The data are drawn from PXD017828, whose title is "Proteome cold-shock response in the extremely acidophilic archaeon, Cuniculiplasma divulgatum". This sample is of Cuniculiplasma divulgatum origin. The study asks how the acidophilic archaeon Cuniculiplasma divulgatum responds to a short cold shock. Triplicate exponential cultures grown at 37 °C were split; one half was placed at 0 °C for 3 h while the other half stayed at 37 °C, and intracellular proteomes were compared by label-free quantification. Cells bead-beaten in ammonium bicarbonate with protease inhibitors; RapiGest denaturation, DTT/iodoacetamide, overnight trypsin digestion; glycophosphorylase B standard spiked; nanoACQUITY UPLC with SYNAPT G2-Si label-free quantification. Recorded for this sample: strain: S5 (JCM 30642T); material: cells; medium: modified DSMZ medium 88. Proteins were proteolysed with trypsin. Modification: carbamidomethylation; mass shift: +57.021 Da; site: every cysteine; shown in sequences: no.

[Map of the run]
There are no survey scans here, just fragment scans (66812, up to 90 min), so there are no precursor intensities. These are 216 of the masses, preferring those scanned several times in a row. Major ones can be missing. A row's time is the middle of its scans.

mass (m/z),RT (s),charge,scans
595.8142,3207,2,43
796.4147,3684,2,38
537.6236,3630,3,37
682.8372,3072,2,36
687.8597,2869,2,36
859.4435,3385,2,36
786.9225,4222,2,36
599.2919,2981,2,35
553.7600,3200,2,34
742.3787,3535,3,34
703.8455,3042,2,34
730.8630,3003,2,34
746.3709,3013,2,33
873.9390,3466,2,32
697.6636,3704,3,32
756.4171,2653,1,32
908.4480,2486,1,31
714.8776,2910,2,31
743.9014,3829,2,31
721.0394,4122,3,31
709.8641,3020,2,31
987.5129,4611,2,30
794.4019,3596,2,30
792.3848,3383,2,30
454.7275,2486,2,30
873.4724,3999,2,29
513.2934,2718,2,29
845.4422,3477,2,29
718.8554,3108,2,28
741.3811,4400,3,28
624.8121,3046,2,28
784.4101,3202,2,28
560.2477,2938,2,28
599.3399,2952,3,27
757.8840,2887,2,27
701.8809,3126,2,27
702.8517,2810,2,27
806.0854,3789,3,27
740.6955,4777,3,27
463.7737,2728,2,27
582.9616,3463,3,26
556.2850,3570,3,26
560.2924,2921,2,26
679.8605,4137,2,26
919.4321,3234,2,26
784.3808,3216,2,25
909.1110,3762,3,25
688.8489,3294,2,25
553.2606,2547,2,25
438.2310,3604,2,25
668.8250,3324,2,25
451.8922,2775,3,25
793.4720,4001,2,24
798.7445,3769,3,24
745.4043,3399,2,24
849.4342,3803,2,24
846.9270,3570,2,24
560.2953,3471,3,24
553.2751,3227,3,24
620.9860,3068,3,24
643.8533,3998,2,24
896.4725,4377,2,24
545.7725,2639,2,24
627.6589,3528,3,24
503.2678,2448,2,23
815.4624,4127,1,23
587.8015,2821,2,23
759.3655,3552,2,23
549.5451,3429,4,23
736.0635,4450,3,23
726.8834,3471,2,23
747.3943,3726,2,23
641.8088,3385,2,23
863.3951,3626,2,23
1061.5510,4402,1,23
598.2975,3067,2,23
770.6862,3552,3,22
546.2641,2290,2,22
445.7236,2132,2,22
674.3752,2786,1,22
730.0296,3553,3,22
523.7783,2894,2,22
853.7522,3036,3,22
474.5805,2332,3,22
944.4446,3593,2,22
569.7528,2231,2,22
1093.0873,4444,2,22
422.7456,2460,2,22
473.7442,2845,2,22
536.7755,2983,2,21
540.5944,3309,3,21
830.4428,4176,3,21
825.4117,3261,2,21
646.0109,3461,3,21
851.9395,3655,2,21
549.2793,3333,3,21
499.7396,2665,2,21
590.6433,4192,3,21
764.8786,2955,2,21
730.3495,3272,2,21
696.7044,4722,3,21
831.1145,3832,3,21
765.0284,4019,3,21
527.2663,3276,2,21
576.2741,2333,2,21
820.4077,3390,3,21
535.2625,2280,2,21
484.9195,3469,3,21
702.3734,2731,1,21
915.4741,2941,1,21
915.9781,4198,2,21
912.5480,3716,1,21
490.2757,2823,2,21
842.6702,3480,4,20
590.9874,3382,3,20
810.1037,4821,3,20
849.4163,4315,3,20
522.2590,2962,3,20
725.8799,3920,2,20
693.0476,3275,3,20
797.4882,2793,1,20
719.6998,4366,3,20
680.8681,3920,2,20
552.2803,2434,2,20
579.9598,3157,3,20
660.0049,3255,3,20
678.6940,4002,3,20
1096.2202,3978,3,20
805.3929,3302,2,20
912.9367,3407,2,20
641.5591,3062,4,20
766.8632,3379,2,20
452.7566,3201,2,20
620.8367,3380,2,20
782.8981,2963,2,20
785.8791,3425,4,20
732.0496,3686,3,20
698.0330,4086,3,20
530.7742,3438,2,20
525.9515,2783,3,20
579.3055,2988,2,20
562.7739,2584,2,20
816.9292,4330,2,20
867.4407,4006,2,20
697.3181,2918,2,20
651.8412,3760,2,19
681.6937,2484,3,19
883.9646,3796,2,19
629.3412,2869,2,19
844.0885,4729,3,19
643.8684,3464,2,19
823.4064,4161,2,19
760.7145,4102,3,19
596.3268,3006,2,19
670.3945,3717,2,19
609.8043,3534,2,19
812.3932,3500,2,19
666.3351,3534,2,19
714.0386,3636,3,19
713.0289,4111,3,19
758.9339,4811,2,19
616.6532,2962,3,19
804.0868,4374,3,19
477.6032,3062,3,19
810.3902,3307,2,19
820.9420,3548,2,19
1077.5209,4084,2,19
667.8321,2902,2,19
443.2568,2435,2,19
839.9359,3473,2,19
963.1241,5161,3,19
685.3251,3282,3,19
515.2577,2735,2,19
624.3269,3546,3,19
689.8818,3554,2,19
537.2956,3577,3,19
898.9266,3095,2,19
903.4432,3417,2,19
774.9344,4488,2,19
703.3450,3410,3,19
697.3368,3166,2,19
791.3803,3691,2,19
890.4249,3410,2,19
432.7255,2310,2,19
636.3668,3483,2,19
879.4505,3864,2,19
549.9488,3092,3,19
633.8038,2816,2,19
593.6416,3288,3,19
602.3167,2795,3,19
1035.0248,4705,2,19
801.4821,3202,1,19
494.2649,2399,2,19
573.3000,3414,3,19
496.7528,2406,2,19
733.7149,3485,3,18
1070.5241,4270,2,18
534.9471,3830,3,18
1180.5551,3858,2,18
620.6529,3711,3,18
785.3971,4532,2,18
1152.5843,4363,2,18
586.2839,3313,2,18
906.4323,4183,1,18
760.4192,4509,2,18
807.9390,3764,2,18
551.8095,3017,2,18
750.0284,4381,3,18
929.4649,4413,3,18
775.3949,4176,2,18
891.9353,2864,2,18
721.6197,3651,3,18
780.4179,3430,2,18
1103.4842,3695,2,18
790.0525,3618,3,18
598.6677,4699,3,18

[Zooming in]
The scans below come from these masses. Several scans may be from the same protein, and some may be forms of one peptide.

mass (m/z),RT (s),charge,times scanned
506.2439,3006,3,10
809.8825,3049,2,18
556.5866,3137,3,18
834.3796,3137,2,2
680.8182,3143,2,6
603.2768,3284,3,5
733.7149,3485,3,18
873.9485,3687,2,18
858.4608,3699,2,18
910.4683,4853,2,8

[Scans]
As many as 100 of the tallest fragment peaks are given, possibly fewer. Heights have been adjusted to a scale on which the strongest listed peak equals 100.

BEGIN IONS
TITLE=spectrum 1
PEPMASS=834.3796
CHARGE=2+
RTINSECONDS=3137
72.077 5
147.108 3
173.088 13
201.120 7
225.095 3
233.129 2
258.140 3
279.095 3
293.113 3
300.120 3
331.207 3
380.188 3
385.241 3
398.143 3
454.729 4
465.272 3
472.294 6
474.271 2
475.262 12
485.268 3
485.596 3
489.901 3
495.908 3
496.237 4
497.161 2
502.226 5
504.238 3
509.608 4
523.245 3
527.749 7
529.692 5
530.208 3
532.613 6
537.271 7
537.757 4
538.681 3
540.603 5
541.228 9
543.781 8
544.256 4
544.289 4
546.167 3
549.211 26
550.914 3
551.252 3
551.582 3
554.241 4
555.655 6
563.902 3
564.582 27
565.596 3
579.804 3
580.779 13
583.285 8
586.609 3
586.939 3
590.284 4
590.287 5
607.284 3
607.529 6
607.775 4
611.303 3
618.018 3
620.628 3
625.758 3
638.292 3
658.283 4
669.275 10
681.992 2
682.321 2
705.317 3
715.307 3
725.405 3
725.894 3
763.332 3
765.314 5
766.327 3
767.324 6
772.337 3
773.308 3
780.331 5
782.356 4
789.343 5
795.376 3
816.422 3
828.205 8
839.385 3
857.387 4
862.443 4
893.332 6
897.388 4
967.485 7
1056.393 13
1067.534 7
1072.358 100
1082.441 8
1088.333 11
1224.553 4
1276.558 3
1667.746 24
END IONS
Top candidate: IEHYDIDLDYDEK
Confidence in the match: good, 90%
From: Aminopeptidase (CSP5_1609, A0A1N5W2F0)
Fragment matches: prec = 1667.746, y5 = 669.275, b5 = 658.283, y4 = 554.241, y6 = 782.356, y7 = 897.388, b3 = 380.188, y2-H2O = 258.140

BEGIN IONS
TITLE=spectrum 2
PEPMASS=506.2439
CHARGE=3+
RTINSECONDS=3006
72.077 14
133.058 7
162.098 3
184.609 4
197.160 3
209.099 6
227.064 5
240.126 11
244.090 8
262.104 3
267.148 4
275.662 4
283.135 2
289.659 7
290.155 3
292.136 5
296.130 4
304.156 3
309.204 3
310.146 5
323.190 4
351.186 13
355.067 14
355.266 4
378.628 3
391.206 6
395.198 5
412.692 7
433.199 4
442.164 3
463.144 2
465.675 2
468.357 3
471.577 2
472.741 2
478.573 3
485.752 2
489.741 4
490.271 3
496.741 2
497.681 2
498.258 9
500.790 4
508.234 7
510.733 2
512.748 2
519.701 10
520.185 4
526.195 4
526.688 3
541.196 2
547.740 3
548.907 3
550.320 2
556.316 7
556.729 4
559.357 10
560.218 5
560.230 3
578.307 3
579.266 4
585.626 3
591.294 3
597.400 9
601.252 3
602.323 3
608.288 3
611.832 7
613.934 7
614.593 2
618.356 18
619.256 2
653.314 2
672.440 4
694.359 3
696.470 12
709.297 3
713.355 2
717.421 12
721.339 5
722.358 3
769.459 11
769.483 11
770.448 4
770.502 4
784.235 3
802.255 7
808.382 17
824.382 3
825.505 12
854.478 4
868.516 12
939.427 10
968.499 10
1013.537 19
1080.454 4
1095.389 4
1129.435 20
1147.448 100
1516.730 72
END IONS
Top candidate: RGHQVMDFIEER
Confidence in the match: good, 90%
From: Enoyl-CoA hydratase (CPM_0854, A0A1N5UAQ3)
Fragment matches: prec = 1516.730, y6 = 808.382, immonium V = 72.077, b3 = 351.186, b4++ = 240.126, y7 = 939.427, b7++ = 412.692, b5++ = 289.659, y3 = 433.199, a3 = 323.190, b5 = 578.307, y2 = 304.156, b7 = 824.382, a5 = 550.320, y8-H2O++ = 510.733

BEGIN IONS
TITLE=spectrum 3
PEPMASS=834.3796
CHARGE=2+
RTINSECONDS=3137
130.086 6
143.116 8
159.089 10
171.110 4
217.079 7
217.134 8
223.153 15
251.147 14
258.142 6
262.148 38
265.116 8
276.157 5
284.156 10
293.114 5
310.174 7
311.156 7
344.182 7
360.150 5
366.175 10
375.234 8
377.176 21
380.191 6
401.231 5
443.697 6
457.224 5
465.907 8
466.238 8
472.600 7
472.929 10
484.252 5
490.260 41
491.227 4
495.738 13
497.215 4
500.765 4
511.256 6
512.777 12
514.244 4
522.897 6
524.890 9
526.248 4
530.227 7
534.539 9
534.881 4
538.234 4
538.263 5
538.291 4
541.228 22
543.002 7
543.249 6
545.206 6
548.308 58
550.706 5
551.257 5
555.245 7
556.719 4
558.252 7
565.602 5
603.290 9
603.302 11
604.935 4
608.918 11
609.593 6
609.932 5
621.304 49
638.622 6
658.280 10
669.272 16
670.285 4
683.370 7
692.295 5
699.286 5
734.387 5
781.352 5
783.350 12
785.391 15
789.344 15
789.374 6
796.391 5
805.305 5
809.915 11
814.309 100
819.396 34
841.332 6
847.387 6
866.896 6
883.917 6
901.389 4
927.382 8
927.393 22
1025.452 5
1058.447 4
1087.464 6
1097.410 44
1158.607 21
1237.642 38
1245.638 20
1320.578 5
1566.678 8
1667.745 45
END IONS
Same precursor as scan 1 and at about the same time. Recurring here: scan 1's b3, b5 and y5.
Top candidate: IEHYDIDLDYDEK
Confidence in the match: good, 90%
From: Aminopeptidase (CSP5_1609, A0A1N5W2F0)
Fragment matches: prec = 1667.745, b6-H2O++ = 377.176, y5 = 669.272, b5 = 658.280, b4 = 543.249, y2-H2O = 258.142, b3 = 380.191, y1-NH3 = 130.086, b7++ = 443.697, y2 = 276.157, y8-NH3++ = 497.215

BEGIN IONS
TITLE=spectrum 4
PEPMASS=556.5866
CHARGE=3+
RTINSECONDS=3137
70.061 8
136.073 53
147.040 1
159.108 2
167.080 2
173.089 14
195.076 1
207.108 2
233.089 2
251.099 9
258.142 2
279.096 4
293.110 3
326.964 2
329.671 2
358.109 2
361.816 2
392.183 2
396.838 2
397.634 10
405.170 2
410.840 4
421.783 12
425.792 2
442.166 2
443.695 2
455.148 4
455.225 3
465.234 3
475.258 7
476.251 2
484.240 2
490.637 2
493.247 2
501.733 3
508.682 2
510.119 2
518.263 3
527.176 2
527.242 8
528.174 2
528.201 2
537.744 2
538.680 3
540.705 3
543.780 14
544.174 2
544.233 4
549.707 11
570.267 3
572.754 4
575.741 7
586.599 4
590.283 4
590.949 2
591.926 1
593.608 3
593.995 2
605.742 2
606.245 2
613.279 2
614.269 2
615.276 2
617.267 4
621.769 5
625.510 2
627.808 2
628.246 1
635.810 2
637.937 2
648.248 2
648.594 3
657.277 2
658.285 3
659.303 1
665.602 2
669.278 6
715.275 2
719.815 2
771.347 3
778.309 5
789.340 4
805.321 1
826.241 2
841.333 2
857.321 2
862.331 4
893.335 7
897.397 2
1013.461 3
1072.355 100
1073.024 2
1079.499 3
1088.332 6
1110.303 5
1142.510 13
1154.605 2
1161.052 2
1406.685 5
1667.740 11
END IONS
Same neutral mass as scan 1, in a different charge state and at about the same time. The peaks in common include scan 1's b5, y5 and y7.
Top candidate: IEHYDIDLDYDEK
Confidence in the match: good, 90%
From: Aminopeptidase (CSP5_1609, A0A1N5W2F0)
Fragment matches: immonium Y = 136.073, prec = 1667.740, y5 = 669.278, b5 = 658.285, b7++ = 443.695, y7 = 897.397, y2-H2O = 258.142

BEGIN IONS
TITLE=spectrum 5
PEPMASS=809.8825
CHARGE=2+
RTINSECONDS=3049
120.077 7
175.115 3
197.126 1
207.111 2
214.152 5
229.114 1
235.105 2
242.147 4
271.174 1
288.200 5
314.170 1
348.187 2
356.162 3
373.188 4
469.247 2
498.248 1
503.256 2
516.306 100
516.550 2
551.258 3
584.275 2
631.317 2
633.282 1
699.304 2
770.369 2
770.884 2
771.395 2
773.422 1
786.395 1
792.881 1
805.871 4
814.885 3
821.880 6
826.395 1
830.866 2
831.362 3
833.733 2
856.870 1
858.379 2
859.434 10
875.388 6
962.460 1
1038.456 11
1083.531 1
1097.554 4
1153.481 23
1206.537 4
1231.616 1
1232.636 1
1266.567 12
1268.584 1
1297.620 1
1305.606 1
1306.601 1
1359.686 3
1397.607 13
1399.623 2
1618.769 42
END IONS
Top candidate: LAEVDEDVCGELAAK
Confidence in the match: tentative, 60%
From: Aminopeptidase (CSP5_1609, A0A1N5W2F0), if the peptide is right
Fragment matches: prec = 1618.769, y11 = 1206.537, b3 = 314.170, y9 = 962.460, y12 iso1 = 1306.601, y12 = 1305.606

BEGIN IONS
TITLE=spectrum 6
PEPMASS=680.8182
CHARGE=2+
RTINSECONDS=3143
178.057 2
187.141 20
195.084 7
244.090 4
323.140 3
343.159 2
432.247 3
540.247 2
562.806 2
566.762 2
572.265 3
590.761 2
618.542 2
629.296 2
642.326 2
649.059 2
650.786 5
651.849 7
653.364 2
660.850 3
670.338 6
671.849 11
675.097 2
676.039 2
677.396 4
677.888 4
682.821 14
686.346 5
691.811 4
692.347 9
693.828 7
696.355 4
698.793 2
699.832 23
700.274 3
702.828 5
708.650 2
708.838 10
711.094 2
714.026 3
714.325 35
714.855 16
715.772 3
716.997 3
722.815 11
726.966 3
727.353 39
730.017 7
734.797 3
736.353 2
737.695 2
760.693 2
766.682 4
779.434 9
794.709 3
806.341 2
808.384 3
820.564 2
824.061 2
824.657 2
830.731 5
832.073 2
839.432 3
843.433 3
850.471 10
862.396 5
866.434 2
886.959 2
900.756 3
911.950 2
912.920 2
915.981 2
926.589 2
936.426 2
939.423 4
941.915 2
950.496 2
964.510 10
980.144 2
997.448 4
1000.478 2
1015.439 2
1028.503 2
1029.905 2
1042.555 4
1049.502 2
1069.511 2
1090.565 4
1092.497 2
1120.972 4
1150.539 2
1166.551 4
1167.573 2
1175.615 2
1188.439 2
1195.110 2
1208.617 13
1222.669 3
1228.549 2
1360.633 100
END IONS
Top candidate: GHQVMDFIEER
Confidence in the match: good, 90%
From: Enoyl-CoA hydratase (CPM_0854, A0A1N5UAQ3)
Fragment matches: prec = 1360.633, b2 = 195.084, y7 = 939.423, y9 = 1166.551, y6 = 808.384

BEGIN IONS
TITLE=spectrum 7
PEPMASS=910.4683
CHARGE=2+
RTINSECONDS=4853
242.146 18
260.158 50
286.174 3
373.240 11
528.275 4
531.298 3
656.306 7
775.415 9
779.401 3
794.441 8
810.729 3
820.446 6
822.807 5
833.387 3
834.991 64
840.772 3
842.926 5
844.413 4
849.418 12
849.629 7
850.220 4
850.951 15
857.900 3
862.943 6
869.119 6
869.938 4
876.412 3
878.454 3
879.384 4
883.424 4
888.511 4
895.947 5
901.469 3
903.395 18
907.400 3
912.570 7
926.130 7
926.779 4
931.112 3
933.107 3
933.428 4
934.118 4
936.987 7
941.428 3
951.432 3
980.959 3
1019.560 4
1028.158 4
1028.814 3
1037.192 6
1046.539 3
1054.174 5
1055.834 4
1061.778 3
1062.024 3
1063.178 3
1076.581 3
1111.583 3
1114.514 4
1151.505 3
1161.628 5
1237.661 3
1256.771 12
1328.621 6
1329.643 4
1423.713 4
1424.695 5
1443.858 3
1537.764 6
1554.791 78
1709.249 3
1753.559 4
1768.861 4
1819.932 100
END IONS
Top candidate: NVSNLMSSVLPFLGEGR
Confidence in the match: good, 90%
From: Aminopeptidase (CSP5_1609, A0A1N5W2F0)
Fragment matches: y7 = 775.415, y11 = 1161.628, y8 = 888.511, b5 = 528.275, b8 = 833.387, prec-H2O++ = 901.469, y5 = 531.298

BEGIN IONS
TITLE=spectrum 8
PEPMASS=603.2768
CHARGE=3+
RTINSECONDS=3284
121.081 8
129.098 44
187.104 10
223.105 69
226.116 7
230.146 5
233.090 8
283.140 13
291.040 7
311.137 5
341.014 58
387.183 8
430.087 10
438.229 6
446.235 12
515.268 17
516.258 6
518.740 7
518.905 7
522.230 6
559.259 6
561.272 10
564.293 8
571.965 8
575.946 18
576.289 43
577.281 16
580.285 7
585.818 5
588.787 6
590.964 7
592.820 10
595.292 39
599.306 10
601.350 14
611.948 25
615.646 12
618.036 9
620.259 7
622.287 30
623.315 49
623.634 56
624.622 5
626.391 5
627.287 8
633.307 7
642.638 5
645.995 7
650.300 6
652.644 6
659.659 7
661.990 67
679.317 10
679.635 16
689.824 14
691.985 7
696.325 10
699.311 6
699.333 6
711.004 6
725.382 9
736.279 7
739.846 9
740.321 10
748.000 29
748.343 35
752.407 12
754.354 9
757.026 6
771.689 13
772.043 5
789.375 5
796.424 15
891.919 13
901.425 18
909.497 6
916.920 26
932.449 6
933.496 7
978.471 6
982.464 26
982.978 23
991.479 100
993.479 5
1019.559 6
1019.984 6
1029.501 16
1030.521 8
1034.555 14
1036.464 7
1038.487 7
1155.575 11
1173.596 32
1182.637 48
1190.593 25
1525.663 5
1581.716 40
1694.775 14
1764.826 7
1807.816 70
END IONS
Top candidate: unknown

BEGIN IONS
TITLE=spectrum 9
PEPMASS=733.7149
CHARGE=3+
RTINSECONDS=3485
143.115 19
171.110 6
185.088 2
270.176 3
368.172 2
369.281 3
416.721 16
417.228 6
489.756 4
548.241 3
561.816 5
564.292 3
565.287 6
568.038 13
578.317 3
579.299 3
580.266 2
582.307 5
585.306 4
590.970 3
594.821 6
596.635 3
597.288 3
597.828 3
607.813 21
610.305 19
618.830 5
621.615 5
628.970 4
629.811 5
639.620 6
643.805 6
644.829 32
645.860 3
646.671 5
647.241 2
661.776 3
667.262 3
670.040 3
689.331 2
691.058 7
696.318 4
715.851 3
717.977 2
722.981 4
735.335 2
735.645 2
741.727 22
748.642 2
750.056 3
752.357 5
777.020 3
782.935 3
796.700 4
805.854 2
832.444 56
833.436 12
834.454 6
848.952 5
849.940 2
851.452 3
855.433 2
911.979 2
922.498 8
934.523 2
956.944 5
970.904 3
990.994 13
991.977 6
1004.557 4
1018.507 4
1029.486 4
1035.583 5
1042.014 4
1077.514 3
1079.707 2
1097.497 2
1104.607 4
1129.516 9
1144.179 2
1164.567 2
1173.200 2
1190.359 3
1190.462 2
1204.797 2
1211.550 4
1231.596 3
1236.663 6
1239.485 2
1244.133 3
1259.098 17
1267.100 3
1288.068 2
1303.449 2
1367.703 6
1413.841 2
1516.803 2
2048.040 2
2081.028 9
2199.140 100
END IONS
Top candidate: LTIASHLDAISNMPVASTTEK
Confidence in the match: good, 90%
From: Aminopeptidase (CSP5_1609, A0A1N5W2F0)
Fragment matches: prec = 2199.140, y8 = 832.444, y8++ = 416.721, b8-H2O = 833.436, b9 = 922.498, b12 = 1236.663, b8-H2O++ = 417.228, b13 = 1367.703, y5 = 565.287, b11++ = 561.816, b10 = 1035.583, b12++ = 618.830, b20-NH3++ = 1018.507, b11-H2O = 1104.607, b8 = 851.452, y10 = 1077.514, y11 = 1164.567, b18++ = 911.979

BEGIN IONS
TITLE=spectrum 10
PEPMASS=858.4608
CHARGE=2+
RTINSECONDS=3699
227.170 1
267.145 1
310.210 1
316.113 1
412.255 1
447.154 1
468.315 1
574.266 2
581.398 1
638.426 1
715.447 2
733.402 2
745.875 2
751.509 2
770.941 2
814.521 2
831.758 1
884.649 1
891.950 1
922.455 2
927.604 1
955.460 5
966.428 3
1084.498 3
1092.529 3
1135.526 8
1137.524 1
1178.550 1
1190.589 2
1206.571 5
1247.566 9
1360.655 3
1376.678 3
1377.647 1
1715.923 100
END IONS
Top candidate: IIIGLAGIGDSTEATER
Confidence in the match: good, 90%
From: Predicted hexokinase (CSP5_0150, A0A1N5SAV0)
Fragment matches: prec = 1715.923, y11 = 1135.526, y12 = 1206.571, y14 = 1376.678, b8 = 751.509, b6 = 581.398, b7 = 638.426

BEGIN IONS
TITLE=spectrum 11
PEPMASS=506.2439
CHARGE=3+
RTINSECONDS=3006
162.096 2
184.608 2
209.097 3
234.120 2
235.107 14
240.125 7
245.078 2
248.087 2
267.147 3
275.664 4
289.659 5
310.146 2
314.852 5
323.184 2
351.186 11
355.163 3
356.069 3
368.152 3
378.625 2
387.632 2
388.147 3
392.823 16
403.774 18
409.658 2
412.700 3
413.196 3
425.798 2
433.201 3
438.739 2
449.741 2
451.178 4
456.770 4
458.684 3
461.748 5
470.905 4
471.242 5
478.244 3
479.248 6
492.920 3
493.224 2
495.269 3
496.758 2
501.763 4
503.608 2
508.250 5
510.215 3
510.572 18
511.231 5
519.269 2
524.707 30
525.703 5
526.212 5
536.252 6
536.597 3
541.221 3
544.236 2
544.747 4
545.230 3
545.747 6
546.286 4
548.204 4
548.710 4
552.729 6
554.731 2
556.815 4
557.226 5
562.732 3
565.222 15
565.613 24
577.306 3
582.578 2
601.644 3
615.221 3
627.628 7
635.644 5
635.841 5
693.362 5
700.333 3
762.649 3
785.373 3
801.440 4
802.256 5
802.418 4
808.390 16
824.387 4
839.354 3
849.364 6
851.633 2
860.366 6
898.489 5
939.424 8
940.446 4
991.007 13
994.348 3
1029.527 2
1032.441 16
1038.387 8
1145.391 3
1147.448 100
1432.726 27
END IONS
Same precursor as scan 2 and at about the same time. The peaks in common include scan 2's b3, b4++, b5++, b7, b7++, y3, y6 and y7.
Top candidate: RGHQVMDFIEER
Confidence in the match: good, 90%
From: Enoyl-CoA hydratase (CPM_0854, A0A1N5UAQ3)
Fragment matches: y6 = 808.390, b3 = 351.186, y7 = 939.424, b4++ = 240.125, b4 = 479.248, y8-NH3++ = 511.231, y5 = 693.362, b5++ = 289.659, b7 = 824.387, y4 = 546.286, b7++ = 412.700, y3 = 433.201

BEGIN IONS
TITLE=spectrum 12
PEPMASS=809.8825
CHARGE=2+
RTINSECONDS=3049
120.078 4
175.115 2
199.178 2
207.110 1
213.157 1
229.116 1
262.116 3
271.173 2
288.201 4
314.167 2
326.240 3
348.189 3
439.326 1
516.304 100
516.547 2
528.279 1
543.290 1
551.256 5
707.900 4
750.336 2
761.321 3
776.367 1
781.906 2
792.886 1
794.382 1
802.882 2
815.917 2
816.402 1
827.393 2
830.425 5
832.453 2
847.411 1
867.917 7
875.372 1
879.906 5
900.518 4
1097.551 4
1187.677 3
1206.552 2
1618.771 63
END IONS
Top candidate: LAEVDEDVCGELAAK
Confidence in the match: tentative, 60%
From: Aminopeptidase (CSP5_1609, A0A1N5W2F0), if the peptide is right
Fragment matches: prec = 1618.771, y11 = 1206.552, b3 = 314.167

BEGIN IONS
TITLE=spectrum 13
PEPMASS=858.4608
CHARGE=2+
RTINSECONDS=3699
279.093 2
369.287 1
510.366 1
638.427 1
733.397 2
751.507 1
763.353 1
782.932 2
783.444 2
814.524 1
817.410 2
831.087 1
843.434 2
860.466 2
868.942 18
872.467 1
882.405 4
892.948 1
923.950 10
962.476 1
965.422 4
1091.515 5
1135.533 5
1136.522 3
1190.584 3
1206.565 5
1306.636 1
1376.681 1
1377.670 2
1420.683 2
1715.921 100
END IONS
Same precursor as scan 10 and at about the same time. The peaks in common include scan 10's b7, b8, y11, y12 and y14.
Top candidate: IIIGLAGIGDSTEATER
Confidence in the match: good, 90%
From: Predicted hexokinase (CSP5_0150, A0A1N5SAV0)
Fragment matches: prec = 1715.921, y12 = 1206.565, y11 = 1135.533, y9 = 965.422, b7 = 638.427, b8 = 751.507, b5 = 510.366, y14 = 1376.681

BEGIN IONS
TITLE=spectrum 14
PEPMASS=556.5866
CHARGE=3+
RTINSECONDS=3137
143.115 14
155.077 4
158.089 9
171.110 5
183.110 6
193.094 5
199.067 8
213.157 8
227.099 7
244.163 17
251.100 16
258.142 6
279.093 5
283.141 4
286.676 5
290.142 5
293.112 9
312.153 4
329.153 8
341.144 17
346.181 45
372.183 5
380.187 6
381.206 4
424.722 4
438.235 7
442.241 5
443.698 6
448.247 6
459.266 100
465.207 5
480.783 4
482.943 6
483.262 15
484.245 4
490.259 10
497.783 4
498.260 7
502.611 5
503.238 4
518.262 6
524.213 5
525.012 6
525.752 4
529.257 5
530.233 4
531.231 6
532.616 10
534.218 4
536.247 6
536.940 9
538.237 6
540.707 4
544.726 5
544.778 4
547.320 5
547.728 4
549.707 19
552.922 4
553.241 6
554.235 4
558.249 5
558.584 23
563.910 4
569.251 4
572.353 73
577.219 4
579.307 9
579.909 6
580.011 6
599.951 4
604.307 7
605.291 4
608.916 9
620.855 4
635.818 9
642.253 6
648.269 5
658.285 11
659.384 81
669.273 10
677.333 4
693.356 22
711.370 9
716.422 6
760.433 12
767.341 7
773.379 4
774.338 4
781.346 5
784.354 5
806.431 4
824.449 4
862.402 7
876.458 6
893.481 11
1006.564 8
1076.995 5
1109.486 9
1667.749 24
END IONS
The same precursor as scan 4 and at about the same time. Recurring here: scan 4's b5, b7++ and y5.
Top candidate: IEHYDIDLDYDEK
Confidence in the match: good, 90%
From: Aminopeptidase (CSP5_1609, A0A1N5W2F0)
Fragment matches: b5 = 658.285, y5 = 669.273, b3 = 380.187, y2-H2O = 258.142, b7++ = 443.698, y4 = 554.235

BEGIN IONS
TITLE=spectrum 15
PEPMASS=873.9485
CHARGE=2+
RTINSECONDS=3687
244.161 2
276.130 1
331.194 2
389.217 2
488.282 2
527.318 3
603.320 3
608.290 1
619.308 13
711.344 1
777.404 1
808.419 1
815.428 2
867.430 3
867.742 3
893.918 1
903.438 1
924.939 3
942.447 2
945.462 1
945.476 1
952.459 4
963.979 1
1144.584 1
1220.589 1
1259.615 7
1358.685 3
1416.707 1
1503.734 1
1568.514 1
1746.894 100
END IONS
Top candidate: GAFLVDSLESSNPVSPK
Confidence in the match: firm, 99%
From: Aminopeptidase (CSP5_1609, A0A1N5W2F0)
Fragment matches: prec = 1746.894, y12 = 1259.615, y5 = 527.318, b6 = 603.320, y13 = 1358.685, y8 = 815.428, y3 = 331.194, b5 = 488.282, y2 = 244.161, b4 = 389.217, b15 = 1503.734, b3 = 276.130, b14 = 1416.707, y11 = 1144.584, b12 = 1220.589

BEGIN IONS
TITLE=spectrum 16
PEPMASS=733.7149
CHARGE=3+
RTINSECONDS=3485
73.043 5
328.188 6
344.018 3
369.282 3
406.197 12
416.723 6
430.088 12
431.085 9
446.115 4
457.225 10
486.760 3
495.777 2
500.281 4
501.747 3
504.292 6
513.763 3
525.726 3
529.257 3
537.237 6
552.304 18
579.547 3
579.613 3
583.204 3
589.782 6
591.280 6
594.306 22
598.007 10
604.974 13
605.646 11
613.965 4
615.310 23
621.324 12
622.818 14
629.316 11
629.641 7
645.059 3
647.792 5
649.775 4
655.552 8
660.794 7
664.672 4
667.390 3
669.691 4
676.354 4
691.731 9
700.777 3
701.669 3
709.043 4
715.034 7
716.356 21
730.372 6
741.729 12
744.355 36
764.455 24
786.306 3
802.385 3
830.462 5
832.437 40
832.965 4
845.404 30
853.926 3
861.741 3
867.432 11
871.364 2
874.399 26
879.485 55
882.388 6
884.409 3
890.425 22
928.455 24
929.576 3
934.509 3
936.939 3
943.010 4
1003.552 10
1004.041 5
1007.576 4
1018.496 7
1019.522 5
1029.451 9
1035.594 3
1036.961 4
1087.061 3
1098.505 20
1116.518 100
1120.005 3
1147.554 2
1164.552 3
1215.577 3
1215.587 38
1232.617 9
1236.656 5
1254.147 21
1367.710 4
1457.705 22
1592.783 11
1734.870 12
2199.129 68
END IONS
The same precursor as scan 9 and at about the same time. Recurring here: scan 9's b10, b12, b13, y8, y8++ and y11.
Top candidate: LTIASHLDAISNMPVASTTEK
Confidence in the match: tentative, 60%
From: Aminopeptidase (CSP5_1609, A0A1N5W2F0), if the peptide is right
Fragment matches: prec = 2199.129, y8 = 832.437, b20-NH3++ = 1018.496, y8++ = 416.723, b12 = 1236.656, b13 = 1367.710, b10 = 1035.594, y11 = 1164.552

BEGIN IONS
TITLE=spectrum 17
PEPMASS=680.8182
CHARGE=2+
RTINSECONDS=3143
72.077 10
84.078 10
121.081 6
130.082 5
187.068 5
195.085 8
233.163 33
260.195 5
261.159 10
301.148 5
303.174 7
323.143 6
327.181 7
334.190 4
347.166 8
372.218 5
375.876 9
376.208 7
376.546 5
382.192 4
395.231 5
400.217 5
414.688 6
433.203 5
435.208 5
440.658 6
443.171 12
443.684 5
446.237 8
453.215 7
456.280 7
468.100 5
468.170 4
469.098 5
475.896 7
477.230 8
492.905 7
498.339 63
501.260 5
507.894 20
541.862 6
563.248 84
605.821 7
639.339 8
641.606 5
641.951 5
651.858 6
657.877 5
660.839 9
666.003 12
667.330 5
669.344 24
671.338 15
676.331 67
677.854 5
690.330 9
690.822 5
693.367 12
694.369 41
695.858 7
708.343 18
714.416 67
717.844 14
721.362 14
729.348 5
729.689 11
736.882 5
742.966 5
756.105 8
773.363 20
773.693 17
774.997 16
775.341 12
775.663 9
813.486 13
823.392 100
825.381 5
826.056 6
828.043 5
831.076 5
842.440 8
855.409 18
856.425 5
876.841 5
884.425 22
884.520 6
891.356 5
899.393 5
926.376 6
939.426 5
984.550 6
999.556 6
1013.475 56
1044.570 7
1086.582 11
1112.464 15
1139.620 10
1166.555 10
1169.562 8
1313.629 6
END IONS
Same precursor as scan 6 and at about the same time. Shared peaks include scan 6's b2, y7 and y9.
Top candidate: GHQVMDFIEER
Confidence in the match: good, 90%
From: Enoyl-CoA hydratase (CPM_0854, A0A1N5UAQ3)
Fragment matches: y5-NH3 = 676.331, y5 = 693.367, y9 = 1166.555, b2 = 195.085, b3 = 323.143, y3 = 433.203, y7 = 939.426

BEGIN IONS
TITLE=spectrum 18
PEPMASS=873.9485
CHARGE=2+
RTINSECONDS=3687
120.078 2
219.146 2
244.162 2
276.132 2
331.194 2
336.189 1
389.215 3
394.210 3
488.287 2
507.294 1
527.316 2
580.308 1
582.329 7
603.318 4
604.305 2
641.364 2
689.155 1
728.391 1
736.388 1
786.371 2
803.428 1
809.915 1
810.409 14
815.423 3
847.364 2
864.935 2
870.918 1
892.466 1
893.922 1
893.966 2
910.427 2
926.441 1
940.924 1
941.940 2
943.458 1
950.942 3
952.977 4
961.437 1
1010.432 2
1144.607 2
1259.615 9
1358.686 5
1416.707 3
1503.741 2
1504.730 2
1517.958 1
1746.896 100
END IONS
Same precursor as scan 15 and at about the same time. The peaks in common include scan 15's b15, y2, y3, y5, y8, y11, y12 and y13.
Top candidate: GAFLVDSLESSNPVSPK
Confidence in the match: firm, 99%
From: Aminopeptidase (CSP5_1609, A0A1N5W2F0)
Fragment matches: prec = 1746.896, y12 = 1259.615, y13 = 1358.686, b6 = 603.318, b14 = 1416.707, y8 = 815.423, b4 = 389.215, y11 = 1144.607, y2 = 244.162, y3 = 331.194, prec-H2O++ = 864.935, y5 = 527.316, b3 = 276.132, immonium F = 120.078, b5 = 488.287, b15 = 1503.741, y6 = 641.364, y7 = 728.391, y14++ = 736.388, y9-H2O = 926.441, y15++ = 809.915, b8 = 803.428

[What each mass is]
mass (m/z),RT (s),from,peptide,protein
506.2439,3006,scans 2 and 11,RGHQVMDFIEER,Enoyl-CoA hydratase (A0A1N5UAQ3)
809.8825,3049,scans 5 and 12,LAEVDEDVCGELAAK (uncertain),"Aminopeptidase (A0A1N5W2F0), if the peptide is right"
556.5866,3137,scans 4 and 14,IEHYDIDLDYDEK,Aminopeptidase (A0A1N5W2F0)
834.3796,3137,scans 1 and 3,IEHYDIDLDYDEK,Aminopeptidase (A0A1N5W2F0)
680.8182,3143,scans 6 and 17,GHQVMDFIEER,Enoyl-CoA hydratase (A0A1N5UAQ3)
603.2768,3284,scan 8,unknown,-
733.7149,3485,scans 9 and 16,LTIASHLDAISNMPVASTTEK,Aminopeptidase (A0A1N5W2F0)
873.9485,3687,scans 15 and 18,GAFLVDSLESSNPVSPK,Aminopeptidase (A0A1N5W2F0)
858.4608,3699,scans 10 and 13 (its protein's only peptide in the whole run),IIIGLAGIGDSTEATER,Predicted hexokinase (A0A1N5SAV0) (rests on one peptide)
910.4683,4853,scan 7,NVSNLMSSVLPFLGEGR,Aminopeptidase (A0A1N5W2F0)

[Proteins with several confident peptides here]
- Scans 1, 3, 4, 7, 9, 14, 15 and 18: 4 peptides of Aminopeptidase (CSP5_1609, A0A1N5W2F0). These scans cover residues 3-15, 132-152, 329-345 and 738-754 of its 793 residues. Scans 5, 12 and 16 may belong here too.
- Scans 2, 6, 11 and 17: 2 peptides of Enoyl-CoA hydratase (CPM_0854, A0A1N5UAQ3). These scans cover residues 77-88 of its 253 residues.